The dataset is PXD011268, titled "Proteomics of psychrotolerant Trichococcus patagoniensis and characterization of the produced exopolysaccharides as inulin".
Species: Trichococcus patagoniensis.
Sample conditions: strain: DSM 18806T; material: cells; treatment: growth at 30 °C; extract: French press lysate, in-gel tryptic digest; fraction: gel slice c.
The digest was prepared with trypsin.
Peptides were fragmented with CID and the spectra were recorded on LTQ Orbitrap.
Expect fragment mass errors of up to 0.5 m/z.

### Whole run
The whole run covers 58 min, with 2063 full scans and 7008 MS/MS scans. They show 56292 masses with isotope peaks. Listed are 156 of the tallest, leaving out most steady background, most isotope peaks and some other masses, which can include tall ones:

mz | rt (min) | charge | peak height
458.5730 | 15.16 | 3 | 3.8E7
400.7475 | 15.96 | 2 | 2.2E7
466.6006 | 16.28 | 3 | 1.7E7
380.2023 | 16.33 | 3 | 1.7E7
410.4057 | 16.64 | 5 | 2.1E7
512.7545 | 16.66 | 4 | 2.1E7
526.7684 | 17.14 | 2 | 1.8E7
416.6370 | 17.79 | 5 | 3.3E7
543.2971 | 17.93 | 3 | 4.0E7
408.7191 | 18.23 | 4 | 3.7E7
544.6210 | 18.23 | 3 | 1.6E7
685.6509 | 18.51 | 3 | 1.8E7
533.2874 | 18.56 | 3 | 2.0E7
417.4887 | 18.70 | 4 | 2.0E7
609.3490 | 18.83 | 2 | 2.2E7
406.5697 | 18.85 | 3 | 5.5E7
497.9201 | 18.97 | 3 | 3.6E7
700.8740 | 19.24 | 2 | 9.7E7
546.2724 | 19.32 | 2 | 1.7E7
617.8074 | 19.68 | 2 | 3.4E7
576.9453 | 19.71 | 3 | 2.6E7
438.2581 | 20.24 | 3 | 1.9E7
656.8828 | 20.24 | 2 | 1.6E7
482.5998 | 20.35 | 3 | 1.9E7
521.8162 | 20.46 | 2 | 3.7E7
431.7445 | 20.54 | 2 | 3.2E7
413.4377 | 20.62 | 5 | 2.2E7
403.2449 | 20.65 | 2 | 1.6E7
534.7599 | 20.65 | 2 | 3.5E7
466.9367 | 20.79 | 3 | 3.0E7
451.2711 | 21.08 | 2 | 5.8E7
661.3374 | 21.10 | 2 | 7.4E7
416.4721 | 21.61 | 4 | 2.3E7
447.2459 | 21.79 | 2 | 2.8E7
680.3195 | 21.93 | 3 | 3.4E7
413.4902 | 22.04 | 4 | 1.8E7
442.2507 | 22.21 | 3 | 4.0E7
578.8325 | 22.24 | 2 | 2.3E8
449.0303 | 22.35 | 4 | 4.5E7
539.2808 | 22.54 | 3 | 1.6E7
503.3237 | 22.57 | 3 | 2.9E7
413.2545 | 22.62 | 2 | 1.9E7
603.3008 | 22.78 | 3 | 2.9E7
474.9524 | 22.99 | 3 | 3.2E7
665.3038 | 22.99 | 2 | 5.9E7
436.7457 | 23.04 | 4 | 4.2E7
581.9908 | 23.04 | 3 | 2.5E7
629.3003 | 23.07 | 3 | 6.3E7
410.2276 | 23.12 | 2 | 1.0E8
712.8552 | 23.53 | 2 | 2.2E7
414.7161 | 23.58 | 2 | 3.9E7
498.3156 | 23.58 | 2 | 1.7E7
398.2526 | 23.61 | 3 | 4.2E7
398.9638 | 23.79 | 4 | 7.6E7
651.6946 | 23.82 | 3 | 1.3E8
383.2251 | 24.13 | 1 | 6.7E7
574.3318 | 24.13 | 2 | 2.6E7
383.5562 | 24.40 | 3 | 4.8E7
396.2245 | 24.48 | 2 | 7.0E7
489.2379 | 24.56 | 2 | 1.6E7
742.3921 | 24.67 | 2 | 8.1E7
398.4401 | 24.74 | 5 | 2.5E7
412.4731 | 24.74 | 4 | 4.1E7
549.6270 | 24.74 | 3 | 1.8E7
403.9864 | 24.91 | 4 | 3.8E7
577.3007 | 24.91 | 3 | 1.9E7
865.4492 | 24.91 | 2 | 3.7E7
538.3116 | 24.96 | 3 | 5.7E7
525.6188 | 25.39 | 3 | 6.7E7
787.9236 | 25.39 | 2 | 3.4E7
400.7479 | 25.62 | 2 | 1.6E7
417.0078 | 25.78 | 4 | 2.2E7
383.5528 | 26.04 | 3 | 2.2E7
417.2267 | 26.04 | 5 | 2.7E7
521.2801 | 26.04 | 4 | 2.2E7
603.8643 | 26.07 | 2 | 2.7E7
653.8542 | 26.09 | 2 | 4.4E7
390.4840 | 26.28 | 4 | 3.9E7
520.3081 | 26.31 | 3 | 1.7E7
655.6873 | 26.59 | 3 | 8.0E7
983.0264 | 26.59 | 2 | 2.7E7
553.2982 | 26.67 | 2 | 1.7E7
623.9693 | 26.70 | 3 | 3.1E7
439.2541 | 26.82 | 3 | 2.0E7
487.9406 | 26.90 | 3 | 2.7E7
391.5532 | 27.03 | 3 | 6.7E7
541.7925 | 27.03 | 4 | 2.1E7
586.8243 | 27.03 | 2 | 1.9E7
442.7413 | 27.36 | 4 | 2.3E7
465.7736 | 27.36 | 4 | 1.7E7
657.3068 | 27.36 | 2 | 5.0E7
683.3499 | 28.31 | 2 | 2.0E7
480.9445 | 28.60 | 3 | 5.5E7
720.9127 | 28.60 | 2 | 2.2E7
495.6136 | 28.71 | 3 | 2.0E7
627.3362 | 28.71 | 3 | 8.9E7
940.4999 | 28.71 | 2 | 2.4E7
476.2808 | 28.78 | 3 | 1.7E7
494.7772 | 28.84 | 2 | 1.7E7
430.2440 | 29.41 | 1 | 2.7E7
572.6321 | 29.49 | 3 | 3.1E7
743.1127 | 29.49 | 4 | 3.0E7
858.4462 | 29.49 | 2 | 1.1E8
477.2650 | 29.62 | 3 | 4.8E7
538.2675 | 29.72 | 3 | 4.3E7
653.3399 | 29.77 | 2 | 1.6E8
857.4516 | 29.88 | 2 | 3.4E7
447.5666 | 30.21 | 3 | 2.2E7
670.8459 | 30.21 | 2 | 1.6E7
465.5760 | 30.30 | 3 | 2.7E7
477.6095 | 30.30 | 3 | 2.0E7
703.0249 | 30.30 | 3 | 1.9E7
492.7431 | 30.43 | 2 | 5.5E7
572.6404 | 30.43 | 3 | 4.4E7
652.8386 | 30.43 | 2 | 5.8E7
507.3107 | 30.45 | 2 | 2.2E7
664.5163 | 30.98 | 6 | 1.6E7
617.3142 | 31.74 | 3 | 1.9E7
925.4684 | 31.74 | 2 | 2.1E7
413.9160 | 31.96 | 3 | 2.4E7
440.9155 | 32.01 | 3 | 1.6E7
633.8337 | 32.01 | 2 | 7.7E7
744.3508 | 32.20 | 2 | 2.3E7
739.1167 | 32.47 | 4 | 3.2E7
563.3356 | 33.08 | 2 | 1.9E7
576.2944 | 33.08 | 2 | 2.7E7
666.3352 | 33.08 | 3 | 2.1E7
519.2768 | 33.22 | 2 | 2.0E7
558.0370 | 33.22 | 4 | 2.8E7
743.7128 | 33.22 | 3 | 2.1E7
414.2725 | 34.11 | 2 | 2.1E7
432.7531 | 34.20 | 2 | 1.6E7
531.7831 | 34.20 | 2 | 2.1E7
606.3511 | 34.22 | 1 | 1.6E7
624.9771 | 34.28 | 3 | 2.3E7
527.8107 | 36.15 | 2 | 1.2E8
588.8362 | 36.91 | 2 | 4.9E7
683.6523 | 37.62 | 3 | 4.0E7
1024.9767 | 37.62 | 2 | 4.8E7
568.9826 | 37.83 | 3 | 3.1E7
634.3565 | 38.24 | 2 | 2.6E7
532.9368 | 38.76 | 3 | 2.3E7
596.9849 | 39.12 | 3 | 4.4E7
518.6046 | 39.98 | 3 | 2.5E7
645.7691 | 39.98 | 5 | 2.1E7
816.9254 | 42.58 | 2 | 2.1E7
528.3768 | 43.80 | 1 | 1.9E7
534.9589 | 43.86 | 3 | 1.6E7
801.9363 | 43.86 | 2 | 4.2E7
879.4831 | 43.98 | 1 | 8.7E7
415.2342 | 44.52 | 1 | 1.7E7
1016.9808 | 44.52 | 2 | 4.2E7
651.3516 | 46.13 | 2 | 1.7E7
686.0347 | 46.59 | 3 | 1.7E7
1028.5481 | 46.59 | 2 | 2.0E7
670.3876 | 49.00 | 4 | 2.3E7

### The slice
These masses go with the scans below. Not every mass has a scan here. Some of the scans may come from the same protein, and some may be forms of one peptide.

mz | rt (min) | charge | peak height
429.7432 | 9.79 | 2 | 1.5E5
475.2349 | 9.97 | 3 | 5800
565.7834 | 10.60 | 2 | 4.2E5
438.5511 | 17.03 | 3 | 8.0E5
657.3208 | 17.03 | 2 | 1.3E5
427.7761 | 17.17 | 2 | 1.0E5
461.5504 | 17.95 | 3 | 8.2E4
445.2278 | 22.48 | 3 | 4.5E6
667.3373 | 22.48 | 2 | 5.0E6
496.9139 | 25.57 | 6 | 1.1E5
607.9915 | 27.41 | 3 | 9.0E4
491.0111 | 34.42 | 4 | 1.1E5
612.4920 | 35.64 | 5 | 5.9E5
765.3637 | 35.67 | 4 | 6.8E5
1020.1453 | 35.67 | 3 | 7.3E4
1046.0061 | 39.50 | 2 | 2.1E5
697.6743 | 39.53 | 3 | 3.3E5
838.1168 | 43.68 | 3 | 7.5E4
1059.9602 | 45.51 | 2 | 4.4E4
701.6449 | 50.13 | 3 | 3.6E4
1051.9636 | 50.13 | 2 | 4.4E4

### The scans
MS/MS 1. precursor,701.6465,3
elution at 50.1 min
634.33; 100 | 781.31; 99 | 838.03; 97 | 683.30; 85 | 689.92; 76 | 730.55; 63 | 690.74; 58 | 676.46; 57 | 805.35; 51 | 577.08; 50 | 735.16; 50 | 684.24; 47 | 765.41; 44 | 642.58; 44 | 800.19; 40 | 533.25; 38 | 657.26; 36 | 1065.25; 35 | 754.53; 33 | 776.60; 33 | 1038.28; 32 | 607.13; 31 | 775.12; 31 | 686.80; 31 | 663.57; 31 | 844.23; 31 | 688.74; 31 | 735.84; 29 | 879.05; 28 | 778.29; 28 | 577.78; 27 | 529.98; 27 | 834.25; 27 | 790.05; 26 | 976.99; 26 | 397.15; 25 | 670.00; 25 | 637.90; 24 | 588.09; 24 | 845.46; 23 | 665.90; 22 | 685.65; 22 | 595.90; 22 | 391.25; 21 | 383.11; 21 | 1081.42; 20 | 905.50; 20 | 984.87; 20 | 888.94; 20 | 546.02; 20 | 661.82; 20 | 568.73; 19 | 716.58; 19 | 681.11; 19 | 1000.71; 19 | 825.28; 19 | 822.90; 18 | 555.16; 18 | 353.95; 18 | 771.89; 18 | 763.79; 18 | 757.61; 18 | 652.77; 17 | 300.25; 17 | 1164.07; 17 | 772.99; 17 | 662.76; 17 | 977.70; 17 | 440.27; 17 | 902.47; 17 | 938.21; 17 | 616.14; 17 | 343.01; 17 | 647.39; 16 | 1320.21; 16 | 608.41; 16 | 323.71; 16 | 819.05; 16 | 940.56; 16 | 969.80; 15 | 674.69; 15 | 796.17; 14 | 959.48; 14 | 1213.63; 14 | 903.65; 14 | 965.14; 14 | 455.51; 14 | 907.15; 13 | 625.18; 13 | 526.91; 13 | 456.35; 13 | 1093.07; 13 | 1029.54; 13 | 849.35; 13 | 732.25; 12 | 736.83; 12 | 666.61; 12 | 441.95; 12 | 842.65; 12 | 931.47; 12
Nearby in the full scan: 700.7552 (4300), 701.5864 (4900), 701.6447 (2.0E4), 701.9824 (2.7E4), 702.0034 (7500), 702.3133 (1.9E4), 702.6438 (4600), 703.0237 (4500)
First choice: ELGELTFTM(ox)WNMGWDEK
ID confidence: 99%
Protein: L-rhamnulose 1-phosphate aldolase (C8U37_110109, A0A2T5IK56)
Fragment ions: 440.27 = y7^2, 533.25 = y8^2, 577.08 = y4, 607.13 = y9^2, 616.14 = y5-18, 625.18 = b6-18, 634.33 = y5, 657.26 = y10^2, 670.00 = b11^2, 730.55 = y11^2, 735.16 = b12^2, 763.79 = b13^2, 765.41 = y6, 781.31 = y12^2, 838.03 = y13^2, 879.05 = y7, 902.47 = y14^2, 1038.28 = b9, 1065.25 = y8

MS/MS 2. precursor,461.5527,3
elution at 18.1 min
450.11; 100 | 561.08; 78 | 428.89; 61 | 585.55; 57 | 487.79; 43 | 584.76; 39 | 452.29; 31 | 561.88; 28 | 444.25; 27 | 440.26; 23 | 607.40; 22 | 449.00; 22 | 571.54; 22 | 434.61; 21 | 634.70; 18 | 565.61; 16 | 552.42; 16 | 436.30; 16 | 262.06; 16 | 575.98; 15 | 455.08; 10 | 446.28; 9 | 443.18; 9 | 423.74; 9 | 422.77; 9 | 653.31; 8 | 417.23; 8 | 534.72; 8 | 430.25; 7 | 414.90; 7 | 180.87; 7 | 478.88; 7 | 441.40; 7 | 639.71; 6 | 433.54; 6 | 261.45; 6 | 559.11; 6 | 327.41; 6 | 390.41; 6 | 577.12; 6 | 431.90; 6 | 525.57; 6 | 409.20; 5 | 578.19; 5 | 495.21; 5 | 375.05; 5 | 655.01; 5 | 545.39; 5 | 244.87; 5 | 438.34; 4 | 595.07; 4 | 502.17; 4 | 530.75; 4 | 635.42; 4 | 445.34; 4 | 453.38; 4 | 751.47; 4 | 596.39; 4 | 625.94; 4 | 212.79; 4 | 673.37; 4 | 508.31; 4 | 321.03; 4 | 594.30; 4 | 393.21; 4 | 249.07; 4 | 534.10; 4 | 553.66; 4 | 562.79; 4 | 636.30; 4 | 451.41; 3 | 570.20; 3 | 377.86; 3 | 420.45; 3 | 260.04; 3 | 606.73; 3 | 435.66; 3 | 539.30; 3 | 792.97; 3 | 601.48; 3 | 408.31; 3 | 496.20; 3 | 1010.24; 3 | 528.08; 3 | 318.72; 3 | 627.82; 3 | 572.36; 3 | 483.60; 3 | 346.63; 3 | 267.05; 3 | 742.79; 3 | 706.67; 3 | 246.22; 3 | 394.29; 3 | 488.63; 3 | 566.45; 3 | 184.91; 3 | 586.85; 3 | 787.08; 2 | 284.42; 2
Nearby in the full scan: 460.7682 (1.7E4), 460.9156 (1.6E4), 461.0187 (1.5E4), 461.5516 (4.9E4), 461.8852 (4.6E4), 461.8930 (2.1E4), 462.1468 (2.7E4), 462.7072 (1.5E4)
First choice: NM(ox)FGYTGTYKGK
ID confidence: 99%
Protein: Purine nucleoside phosphorylase DeoD-type (deoD, A0A2T5IKW3)
Fragment ions: 262.06 = b2, 409.20 = b3, 423.74 = y11^3, 449.00 = b4-17, 487.79 = y9^2, 495.21 = y4, 552.42 = y10-18^2, 561.08 = y10^2, 596.39 = y5, 634.70 = y11^2, 653.31 = y6

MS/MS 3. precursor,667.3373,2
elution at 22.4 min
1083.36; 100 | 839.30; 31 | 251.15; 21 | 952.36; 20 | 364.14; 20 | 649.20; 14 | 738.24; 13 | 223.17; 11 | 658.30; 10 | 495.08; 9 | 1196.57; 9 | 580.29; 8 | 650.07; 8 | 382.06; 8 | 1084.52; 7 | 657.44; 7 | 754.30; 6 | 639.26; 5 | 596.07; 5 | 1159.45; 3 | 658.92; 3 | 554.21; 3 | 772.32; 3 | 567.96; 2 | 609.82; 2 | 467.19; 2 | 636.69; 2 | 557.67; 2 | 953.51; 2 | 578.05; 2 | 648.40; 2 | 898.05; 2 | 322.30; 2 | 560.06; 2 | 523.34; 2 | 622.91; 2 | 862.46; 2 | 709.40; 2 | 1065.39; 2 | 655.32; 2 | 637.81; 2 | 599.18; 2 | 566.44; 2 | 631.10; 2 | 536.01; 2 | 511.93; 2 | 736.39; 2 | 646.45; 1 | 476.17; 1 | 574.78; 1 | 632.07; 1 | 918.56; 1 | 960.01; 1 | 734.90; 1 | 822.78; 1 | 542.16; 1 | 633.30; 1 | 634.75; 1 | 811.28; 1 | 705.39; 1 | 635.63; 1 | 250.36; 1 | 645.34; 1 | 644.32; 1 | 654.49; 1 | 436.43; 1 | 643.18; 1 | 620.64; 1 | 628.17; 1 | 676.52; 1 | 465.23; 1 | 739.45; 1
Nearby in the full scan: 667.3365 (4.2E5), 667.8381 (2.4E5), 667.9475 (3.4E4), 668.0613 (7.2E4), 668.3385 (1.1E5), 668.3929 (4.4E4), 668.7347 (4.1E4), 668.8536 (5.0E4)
First choice: HIMITASGSNFR
ID confidence: 99%
Protein: L-rhamnulose 1-phosphate aldolase (C8U37_110109, A0A2T5IK56)
Fragment ions: 223.17 = a2, 251.15 = b2, 364.14 = b3-18, 382.06 = b3, 467.19 = a4, 495.08 = b4, 580.29 = y5 or b11^2, 639.26 = a6, 649.20 = y6-18 or b6-18, 658.30 = p-18^2, 738.24 = y7, 754.30 = b7, 839.30 = y8, 952.36 = y9, 953.51 = y9 M+1, 1083.36 = y10, 1084.52 = y10 M+1, 1159.45 = b11, 1196.57 = y11

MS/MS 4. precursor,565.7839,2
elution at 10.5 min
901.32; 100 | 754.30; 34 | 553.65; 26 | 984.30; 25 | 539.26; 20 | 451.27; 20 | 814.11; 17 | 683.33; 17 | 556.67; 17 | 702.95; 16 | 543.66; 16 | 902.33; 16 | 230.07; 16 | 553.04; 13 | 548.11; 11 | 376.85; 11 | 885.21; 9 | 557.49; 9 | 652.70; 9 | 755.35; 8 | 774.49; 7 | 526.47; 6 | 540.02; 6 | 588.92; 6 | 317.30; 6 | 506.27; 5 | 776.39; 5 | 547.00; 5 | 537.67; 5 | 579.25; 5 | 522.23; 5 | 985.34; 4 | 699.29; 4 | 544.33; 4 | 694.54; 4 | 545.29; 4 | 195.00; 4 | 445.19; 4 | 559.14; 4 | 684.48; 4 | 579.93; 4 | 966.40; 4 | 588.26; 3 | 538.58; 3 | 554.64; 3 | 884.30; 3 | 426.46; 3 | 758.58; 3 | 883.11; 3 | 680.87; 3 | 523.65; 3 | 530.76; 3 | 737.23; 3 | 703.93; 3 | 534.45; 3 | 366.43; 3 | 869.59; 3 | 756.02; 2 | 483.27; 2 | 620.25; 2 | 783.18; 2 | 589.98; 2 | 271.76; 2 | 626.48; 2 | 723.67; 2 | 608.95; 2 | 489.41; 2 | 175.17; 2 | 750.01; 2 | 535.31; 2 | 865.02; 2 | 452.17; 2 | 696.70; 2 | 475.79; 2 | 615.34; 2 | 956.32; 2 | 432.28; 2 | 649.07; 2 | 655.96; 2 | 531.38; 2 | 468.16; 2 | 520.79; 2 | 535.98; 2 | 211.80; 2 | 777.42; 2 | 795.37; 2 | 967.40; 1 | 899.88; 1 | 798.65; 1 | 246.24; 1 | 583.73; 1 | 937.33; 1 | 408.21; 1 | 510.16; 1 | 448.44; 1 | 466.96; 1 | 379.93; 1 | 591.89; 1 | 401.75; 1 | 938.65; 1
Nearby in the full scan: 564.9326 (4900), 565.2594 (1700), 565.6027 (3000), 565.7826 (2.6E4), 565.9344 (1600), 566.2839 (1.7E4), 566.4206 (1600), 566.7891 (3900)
First choice: TQFANHDAVK
ID confidence: 99%
Protein: L-rhamnulose 1-phosphate aldolase (C8U37_110109, A0A2T5IK56)
Fragment ions: 230.07 = b2, 376.85 = b3, 451.27 = y8^2, 556.67 = p-18^2, 683.33 = y6, 684.48 = y6 M+1, 699.29 = b6, 737.23 = y7-17, 754.30 = y7, 755.35 = y7 M+1, 814.11 = b7, 884.30 = y8-17, 885.21 = b8, 901.32 = y8, 902.33 = y8 M+1, 966.40 = b9-18, 984.30 = b9, 985.34 = b9 M+1

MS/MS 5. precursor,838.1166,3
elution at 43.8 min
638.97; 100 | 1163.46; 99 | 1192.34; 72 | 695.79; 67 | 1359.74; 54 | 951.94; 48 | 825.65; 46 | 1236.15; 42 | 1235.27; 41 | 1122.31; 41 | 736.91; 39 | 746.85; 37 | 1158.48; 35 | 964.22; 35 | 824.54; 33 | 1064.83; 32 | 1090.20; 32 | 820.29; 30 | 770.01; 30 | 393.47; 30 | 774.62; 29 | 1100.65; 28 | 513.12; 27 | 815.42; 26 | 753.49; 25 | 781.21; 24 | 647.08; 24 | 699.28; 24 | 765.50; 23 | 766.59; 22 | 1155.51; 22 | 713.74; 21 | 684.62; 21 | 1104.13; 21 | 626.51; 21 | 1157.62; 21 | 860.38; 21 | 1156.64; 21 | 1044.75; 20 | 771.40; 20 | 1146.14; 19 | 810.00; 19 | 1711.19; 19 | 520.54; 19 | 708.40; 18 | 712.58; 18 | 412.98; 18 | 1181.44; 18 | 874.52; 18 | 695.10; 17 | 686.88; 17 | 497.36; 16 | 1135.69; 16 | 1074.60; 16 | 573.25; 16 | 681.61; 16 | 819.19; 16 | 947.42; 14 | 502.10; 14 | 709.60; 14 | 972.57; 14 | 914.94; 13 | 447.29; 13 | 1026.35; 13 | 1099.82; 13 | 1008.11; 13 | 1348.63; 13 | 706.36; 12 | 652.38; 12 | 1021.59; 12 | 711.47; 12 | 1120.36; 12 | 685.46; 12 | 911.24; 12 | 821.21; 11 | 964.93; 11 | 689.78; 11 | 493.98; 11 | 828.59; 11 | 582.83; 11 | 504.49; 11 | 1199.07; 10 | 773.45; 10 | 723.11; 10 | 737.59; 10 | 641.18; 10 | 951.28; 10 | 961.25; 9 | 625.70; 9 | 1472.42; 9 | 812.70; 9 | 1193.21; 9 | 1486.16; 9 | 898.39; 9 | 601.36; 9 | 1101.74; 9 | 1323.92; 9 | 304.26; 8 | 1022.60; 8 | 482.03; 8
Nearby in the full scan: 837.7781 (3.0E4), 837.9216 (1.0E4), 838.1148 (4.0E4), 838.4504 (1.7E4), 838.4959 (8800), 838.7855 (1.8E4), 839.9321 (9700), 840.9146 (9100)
First choice: KALALLTISDHILTGEETTAEER at M+1
ID confidence: 99%
Protein: Purine nucleoside phosphorylase DeoD-type (deoD, A0A2T5IKW3)
Fragment ions: 573.25 = b11-18^2, 638.97 = b12^2, 695.79 = b13^2, 736.91 = b21^3 or b14-18^2, 774.62 = b15^2, 951.94 = y17^2, 964.22 = y8, 1008.11 = y18^2, 1026.35 = b10, 1064.83 = y19^2, 1099.82 = y20^2, 1122.31 = y10, 1163.46 = b11, 1192.34 = y22^2, 1235.27 = y11, 1348.63 = y12

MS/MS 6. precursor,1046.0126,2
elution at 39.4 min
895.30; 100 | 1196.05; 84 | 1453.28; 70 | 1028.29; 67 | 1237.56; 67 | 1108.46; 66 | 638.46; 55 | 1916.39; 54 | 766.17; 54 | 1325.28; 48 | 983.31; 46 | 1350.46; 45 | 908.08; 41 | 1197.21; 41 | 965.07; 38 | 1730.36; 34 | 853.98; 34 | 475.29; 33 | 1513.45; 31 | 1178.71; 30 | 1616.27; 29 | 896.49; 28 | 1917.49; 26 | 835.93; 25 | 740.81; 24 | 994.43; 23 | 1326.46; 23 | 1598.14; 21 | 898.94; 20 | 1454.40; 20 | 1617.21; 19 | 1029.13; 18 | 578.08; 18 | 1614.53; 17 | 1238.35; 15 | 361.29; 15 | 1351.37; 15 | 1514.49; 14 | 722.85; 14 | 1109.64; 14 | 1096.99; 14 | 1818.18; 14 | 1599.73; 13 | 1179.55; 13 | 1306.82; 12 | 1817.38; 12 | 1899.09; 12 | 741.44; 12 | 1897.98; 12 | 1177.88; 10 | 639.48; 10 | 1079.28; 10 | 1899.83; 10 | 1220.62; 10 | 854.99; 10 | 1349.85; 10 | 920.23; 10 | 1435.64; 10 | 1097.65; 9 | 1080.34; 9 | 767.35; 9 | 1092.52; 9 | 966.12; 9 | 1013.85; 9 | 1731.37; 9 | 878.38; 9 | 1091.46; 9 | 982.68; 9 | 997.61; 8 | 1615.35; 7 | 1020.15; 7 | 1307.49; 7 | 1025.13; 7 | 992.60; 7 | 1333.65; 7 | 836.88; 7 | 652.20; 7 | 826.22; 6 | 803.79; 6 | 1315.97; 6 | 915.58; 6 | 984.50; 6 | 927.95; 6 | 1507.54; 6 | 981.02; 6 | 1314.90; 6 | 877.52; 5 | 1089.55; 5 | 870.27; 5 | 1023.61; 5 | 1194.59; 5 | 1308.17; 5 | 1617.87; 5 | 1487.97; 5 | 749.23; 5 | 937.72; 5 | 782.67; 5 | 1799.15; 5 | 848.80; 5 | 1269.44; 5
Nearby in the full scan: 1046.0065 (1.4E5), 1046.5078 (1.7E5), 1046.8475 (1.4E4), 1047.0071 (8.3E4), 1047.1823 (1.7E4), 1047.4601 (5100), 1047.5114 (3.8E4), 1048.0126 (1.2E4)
First choice: YIAETYLENVEQYNSVR
ID confidence: 99%
Protein: Purine nucleoside phosphorylase DeoD-type (deoD, A0A2T5IKW3)
Fragment ions: 475.29 = y4, 578.08 = b5, 749.23 = y6-17, 766.17 = y6, 767.35 = y6 M+1, 826.22 = a7, 853.98 = b7, 854.99 = b7 M+1, 895.30 = y7, 896.49 = y7 M+1, 898.94 = y15-18^2, 908.08 = y15^2, 983.31 = b8, 984.50 = b8 M+1, 994.43 = y8, 1079.28 = b9-18, 1108.46 = y9, 1109.64 = y9 M+1, 1237.56 = y10, 1307.49 = b11-18, 1325.28 = b11, 1326.46 = b11 M+1, 1350.46 = y11, 1351.37 = y11 M+1, 1453.28 = b12, 1454.40 = b12 M+1, 1513.45 = y12, 1514.49 = y12 M+1, 1614.53 = y13, 1615.35 = y13 M+1, 1730.36 = b14, 1731.37 = b14 M+1, 1817.38 = b15, 1818.18 = b15 M+1

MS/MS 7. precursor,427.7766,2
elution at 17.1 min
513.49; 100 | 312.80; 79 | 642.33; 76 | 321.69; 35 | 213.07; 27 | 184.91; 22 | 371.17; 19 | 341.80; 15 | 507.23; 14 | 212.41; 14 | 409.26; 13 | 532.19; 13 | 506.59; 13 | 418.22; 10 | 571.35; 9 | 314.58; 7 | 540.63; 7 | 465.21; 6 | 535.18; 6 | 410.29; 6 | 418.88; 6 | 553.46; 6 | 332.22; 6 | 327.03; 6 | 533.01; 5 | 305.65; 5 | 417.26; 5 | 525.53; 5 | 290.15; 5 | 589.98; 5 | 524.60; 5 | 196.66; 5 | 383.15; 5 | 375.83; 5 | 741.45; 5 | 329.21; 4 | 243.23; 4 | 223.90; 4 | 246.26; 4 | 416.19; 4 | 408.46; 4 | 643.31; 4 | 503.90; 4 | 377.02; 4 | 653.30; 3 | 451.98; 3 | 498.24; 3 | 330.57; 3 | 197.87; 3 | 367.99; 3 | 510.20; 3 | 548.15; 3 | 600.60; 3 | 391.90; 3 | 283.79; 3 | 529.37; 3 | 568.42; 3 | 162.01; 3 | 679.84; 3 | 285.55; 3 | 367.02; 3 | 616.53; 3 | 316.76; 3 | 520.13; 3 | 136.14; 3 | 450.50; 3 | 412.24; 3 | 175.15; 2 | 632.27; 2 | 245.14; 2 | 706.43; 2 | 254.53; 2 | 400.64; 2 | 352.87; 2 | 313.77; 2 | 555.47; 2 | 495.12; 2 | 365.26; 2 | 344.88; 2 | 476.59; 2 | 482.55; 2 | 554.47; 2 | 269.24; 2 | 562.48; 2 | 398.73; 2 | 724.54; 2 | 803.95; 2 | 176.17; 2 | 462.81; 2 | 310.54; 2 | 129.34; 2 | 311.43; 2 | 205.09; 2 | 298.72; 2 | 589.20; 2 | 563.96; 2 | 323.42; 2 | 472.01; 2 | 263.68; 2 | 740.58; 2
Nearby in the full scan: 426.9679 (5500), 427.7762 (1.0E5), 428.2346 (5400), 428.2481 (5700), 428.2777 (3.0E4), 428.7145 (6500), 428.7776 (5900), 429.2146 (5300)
First choice: no confident match

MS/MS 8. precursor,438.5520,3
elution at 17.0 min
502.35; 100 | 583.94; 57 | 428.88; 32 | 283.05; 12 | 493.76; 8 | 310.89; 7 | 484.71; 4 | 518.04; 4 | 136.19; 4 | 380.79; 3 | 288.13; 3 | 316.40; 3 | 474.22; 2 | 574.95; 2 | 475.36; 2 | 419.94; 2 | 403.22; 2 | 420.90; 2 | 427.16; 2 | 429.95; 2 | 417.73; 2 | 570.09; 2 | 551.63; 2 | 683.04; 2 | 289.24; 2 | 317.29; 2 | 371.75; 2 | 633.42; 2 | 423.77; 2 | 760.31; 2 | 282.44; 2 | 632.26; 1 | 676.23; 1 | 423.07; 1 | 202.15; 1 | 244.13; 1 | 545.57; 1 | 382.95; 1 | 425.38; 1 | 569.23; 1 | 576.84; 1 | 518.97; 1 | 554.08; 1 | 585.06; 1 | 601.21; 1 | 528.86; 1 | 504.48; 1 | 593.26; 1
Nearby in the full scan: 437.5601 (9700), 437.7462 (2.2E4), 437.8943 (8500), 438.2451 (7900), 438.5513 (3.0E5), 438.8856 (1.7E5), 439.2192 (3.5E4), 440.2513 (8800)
First choice: FYNEELDKQK
ID confidence: 99%
Protein: Purine nucleoside phosphorylase DeoD-type (deoD, A0A2T5IKW3)
Fragment ions: 283.05 = a2, 310.89 = b2, 380.79 = y6^2, 403.22 = y3, 502.35 = y8^2, 518.04 = y4, 518.97 = y4 M+1, 583.94 = y9^2 or b9^2

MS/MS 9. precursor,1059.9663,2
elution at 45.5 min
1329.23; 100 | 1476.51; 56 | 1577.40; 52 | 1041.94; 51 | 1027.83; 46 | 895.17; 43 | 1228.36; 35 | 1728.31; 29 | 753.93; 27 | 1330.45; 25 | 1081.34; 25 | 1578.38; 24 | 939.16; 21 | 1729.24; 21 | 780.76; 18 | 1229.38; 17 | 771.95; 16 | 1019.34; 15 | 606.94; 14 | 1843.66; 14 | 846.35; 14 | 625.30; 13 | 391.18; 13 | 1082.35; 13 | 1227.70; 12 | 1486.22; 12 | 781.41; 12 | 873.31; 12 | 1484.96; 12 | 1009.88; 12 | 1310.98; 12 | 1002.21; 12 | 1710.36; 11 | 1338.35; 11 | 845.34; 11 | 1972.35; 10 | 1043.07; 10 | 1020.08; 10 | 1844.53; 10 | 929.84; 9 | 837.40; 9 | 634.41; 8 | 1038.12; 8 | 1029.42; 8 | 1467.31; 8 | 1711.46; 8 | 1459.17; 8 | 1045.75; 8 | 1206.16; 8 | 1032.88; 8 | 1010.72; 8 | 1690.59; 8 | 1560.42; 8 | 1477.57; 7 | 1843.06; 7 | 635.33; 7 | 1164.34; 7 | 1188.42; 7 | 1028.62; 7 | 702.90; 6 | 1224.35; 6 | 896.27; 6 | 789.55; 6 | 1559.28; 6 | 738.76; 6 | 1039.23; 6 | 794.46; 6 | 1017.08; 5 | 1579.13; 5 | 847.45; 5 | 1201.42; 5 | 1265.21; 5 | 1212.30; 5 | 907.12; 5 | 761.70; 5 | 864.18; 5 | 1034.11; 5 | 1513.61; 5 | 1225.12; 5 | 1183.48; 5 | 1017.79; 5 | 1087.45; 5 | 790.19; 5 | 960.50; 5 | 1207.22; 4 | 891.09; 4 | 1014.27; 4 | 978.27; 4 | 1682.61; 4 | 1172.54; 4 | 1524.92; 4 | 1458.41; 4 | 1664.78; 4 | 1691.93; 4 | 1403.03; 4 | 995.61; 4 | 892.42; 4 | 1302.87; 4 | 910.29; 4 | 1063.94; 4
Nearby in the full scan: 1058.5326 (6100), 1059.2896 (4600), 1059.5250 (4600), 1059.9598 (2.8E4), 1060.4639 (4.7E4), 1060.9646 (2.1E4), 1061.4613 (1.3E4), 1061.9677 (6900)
Compared with scan 1, the neutral mass is about 16.00 Da heavier. Recurring here: that scan's y5. Moved by the same mass, divided by the ion's charge: that scan's y6 to 781.41, y7 to 895.17, y8 to 1081.34, y11^2 to 738.76, y14^2 to 910.29.
First choice: ELGELTFTM(ox)WNM(ox)GWDEK
ID confidence: 99%
Protein: L-rhamnulose 1-phosphate aldolase (C8U37_110109, A0A2T5IK56)
Fragment ions: 391.18 = y3, 625.30 = b6-18, 634.41 = y5, 738.76 = y11^2, 781.41 = y6, 790.19 = b7, 873.31 = b8-18, 895.17 = y7, 896.27 = y7 M+1, 910.29 = y14^2, 929.84 = y15-18^2, 939.16 = y15^2, 1081.34 = y8, 1082.35 = y8 M+1, 1224.35 = b10, 1228.36 = y9, 1229.38 = y9 M+1, 1329.23 = y10, 1338.35 = b11, 1458.41 = y11-18, 1476.51 = y11, 1477.57 = y11 M+1, 1560.42 = y12-17, 1577.40 = y12, 1578.38 = y12 M+1, 1690.59 = y13, 1843.66 = b15, 1844.53 = b15 M+1

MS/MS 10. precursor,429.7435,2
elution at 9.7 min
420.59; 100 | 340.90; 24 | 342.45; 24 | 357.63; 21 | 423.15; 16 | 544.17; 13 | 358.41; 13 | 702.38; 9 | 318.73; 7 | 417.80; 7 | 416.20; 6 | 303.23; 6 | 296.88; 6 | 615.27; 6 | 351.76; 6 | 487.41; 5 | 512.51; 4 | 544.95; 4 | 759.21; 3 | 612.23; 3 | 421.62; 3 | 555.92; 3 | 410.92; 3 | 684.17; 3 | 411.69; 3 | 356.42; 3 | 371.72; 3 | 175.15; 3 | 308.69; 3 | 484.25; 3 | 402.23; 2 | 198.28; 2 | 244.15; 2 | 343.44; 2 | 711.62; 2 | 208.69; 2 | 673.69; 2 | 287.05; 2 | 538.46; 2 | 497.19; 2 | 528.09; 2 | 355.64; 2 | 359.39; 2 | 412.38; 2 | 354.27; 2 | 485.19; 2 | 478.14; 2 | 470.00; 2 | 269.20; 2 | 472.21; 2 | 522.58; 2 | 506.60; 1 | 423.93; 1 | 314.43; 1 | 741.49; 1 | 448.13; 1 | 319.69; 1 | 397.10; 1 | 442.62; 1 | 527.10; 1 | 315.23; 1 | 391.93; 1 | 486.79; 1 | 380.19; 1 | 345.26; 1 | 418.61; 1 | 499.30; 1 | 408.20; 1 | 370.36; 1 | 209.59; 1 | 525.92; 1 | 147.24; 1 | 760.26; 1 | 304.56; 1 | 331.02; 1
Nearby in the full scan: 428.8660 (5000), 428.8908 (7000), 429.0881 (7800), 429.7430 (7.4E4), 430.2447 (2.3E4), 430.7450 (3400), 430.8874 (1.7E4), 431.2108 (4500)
First choice: VGSAGAIQR
ID confidence: 99%
Protein: Purine nucleoside phosphorylase DeoD-type (deoD, A0A2T5IKW3)
Fragment ions: 175.15 = y1, 303.23 = y2, 416.20 = y3, 420.59 = p-18^2, 544.17 = y5, 615.27 = y6, 702.38 = y7, 759.21 = y8, 760.26 = y8 M+1

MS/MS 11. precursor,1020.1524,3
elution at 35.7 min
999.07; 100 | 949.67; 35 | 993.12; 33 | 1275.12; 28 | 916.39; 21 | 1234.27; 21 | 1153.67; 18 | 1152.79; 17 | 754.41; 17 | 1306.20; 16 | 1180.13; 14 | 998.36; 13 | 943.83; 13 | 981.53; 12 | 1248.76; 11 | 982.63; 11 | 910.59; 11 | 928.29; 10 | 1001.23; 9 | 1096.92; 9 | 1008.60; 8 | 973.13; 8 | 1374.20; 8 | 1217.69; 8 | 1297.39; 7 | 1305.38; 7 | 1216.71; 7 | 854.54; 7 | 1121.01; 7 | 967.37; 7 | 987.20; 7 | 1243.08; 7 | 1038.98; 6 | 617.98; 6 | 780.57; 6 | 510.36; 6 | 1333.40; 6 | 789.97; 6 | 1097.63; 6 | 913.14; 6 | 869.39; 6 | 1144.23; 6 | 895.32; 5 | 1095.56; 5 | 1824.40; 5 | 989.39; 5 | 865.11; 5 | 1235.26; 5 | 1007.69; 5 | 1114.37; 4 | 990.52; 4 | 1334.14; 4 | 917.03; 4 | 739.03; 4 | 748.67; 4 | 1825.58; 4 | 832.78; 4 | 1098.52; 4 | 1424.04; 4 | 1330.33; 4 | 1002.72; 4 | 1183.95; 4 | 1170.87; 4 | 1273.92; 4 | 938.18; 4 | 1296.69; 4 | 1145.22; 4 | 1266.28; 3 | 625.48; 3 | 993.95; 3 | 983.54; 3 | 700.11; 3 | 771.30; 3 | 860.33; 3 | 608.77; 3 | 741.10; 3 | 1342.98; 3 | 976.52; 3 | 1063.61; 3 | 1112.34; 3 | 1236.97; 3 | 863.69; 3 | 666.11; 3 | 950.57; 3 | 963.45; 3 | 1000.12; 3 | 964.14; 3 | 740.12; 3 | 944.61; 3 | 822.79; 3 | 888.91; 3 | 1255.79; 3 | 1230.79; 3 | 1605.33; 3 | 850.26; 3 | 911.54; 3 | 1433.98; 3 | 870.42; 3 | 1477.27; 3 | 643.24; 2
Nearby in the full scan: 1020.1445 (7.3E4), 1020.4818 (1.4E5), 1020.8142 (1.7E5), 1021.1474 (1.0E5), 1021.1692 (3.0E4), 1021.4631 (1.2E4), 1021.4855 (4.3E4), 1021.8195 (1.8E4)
First choice: VIVHNHATEISEM(ox)TFVHDLDEDSFTR
ID confidence: 99%
Protein: L-rhamnulose 1-phosphate aldolase (C8U37_110109, A0A2T5IK56)
Fragment ions: 754.41 = y6 or b7-17, 771.30 = b7, 789.97 = b14^2, 869.39 = y7, 870.42 = y7 M+1, 910.59 = y23-18^3, 916.39 = y23^3, 949.67 = y24^3, 973.13 = y16^2 or b17-17^2, 981.53 = b17^2, 1001.23 = b9, 1038.98 = b18^2, 1095.56 = b19^2, 1152.79 = b20^2, 1180.13 = y20^2, 1234.27 = y10, 1235.26 = y10 M+1, 1248.76 = y21^2, 1275.12 = b22^2, 1333.40 = y11, 1374.20 = y23^2

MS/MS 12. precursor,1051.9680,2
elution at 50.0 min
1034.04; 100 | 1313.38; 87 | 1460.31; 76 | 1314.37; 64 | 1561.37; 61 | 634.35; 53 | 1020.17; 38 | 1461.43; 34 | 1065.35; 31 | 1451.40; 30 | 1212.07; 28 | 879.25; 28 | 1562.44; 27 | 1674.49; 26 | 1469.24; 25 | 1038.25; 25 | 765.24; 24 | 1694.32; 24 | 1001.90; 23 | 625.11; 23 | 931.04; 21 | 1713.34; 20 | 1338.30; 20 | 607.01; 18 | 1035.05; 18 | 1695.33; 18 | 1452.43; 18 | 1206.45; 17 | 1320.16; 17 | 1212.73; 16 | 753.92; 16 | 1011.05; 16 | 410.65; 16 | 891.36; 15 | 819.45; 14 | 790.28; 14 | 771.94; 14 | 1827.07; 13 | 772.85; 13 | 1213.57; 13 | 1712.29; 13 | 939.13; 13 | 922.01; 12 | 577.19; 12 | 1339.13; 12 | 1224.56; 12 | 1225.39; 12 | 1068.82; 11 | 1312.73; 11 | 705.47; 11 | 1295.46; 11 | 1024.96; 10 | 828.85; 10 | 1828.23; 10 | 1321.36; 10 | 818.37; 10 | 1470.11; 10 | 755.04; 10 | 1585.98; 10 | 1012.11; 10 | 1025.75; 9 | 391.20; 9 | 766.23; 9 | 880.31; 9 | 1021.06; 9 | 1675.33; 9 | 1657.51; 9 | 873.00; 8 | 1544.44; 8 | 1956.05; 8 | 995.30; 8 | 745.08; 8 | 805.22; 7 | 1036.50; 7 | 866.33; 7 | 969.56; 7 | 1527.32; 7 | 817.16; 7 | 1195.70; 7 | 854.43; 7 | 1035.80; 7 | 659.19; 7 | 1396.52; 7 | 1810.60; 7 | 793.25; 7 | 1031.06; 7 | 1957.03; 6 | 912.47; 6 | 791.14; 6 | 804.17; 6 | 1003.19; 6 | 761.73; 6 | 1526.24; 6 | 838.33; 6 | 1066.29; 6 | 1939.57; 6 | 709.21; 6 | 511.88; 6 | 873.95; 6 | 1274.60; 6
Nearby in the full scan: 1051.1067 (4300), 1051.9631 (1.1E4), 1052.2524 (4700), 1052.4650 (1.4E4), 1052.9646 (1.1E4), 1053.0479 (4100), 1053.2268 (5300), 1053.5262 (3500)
Same neutral mass as scan 1, in a different charge state and at about the same time. Recurring here: scan 1's b9, y4, y5, y6, y7 and y8.
First choice: ELGELTFTM(ox)WNMGWDEK
ID confidence: 99%
Protein: L-rhamnulose 1-phosphate aldolase (C8U37_110109, A0A2T5IK56)
Fragment ions: 391.20 = y3, 577.19 = y4, 625.11 = b6-18, 634.35 = y5, 765.24 = y6, 766.23 = y6 M+1, 790.28 = b7, 791.14 = b7 M+1, 879.25 = y7, 880.31 = y7 M+1, 891.36 = b8, 1020.17 = b9-18, 1021.06 = b9-18 M+1, 1038.25 = b9, 1065.35 = y8, 1066.29 = y8 M+1, 1206.45 = b10-18, 1212.07 = y9, 1313.38 = y10, 1314.37 = y10 M+1, 1338.30 = b11, 1339.13 = b11 M+1, 1451.40 = b12-18, 1460.31 = y11, 1461.43 = y11 M+1, 1469.24 = b12, 1470.11 = b12 M+1, 1544.44 = y12-17, 1561.37 = y12, 1562.44 = y12 M+1, 1657.51 = y13-17, 1674.49 = y13, 1675.33 = y13 M+1, 1810.60 = b15-17, 1939.57 = b16-17

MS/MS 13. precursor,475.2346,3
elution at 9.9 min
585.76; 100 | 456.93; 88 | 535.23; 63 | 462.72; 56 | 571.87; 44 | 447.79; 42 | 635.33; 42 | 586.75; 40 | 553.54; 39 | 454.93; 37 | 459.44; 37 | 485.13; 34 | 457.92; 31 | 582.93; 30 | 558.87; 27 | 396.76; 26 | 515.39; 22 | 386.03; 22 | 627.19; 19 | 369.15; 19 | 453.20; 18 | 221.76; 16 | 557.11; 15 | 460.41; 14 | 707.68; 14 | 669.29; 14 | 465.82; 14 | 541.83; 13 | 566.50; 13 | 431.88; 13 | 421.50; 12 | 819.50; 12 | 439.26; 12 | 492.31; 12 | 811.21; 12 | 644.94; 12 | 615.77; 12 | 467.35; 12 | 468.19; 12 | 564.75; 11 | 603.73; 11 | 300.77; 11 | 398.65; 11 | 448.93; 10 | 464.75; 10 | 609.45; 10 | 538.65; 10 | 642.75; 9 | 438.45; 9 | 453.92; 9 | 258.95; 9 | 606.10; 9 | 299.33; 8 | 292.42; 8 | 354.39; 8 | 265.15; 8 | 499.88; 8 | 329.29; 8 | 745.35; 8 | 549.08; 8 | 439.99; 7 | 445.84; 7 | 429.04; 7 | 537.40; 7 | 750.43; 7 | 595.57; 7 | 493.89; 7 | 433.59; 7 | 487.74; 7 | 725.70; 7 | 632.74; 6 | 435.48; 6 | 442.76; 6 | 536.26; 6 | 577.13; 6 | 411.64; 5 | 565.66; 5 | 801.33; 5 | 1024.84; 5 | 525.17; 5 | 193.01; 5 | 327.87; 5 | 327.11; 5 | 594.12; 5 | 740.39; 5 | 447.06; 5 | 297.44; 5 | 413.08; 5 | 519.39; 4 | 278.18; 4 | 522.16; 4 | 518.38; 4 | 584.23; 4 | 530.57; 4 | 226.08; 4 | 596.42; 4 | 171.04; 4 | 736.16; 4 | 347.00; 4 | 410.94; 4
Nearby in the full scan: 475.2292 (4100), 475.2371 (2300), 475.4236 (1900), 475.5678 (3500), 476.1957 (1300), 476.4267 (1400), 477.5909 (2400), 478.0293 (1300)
First choice: no confident match

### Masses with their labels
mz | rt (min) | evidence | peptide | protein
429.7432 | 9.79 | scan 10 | VGSAGAIQR | deoD
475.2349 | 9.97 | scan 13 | unlabelled | -
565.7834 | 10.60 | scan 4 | TQFANHDAVK | L-rhamnulose 1-phosphate aldolase (A0A2T5IK56)
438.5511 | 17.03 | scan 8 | FYNEELDKQK | deoD
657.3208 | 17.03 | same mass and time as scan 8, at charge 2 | FYNEELDKQK | deoD
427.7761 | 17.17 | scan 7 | unlabelled | -
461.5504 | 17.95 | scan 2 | NM(ox)FGYTGTYKGK | deoD
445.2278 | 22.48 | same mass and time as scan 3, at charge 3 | HIMITASGSNFR | L-rhamnulose 1-phosphate aldolase (A0A2T5IK56)
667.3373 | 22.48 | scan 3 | HIMITASGSNFR | L-rhamnulose 1-phosphate aldolase (A0A2T5IK56)
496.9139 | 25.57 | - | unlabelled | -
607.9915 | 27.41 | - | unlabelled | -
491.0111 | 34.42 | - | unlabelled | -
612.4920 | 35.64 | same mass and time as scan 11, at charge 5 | VIVHNHATEISEM(ox)TFVHDLDEDSFTR | L-rhamnulose 1-phosphate aldolase (A0A2T5IK56)
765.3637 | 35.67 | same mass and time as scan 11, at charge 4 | VIVHNHATEISEM(ox)TFVHDLDEDSFTR | L-rhamnulose 1-phosphate aldolase (A0A2T5IK56)
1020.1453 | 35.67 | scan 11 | VIVHNHATEISEM(ox)TFVHDLDEDSFTR | L-rhamnulose 1-phosphate aldolase (A0A2T5IK56)
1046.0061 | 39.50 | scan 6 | YIAETYLENVEQYNSVR | deoD
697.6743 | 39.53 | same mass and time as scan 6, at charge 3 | YIAETYLENVEQYNSVR | deoD
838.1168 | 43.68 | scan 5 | KALALLTISDHILTGEETTAEER at M+1 | deoD
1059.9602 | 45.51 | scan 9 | ELGELTFTM(ox)WNM(ox)GWDEK | L-rhamnulose 1-phosphate aldolase (A0A2T5IK56)
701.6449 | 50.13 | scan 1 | ELGELTFTM(ox)WNMGWDEK | L-rhamnulose 1-phosphate aldolase (A0A2T5IK56)
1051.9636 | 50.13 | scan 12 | ELGELTFTM(ox)WNMGWDEK | L-rhamnulose 1-phosphate aldolase (A0A2T5IK56)

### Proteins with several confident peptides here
- Scans 1, 3, 4, 9, 11 and 12: 4 peptides of L-rhamnulose 1-phosphate aldolase (C8U37_110109, A0A2T5IK56). These scans cover residues 2-28, 67-78 and 133-158 of its 268 residues.
- Scans 2, 5, 6, 8 and 10: 5 peptides of Purine nucleoside phosphorylase DeoD-type (deoD, A0A2T5IKW3). These scans cover residues 27-55, 88-96, 160-169 and 195-217 of its 233 residues.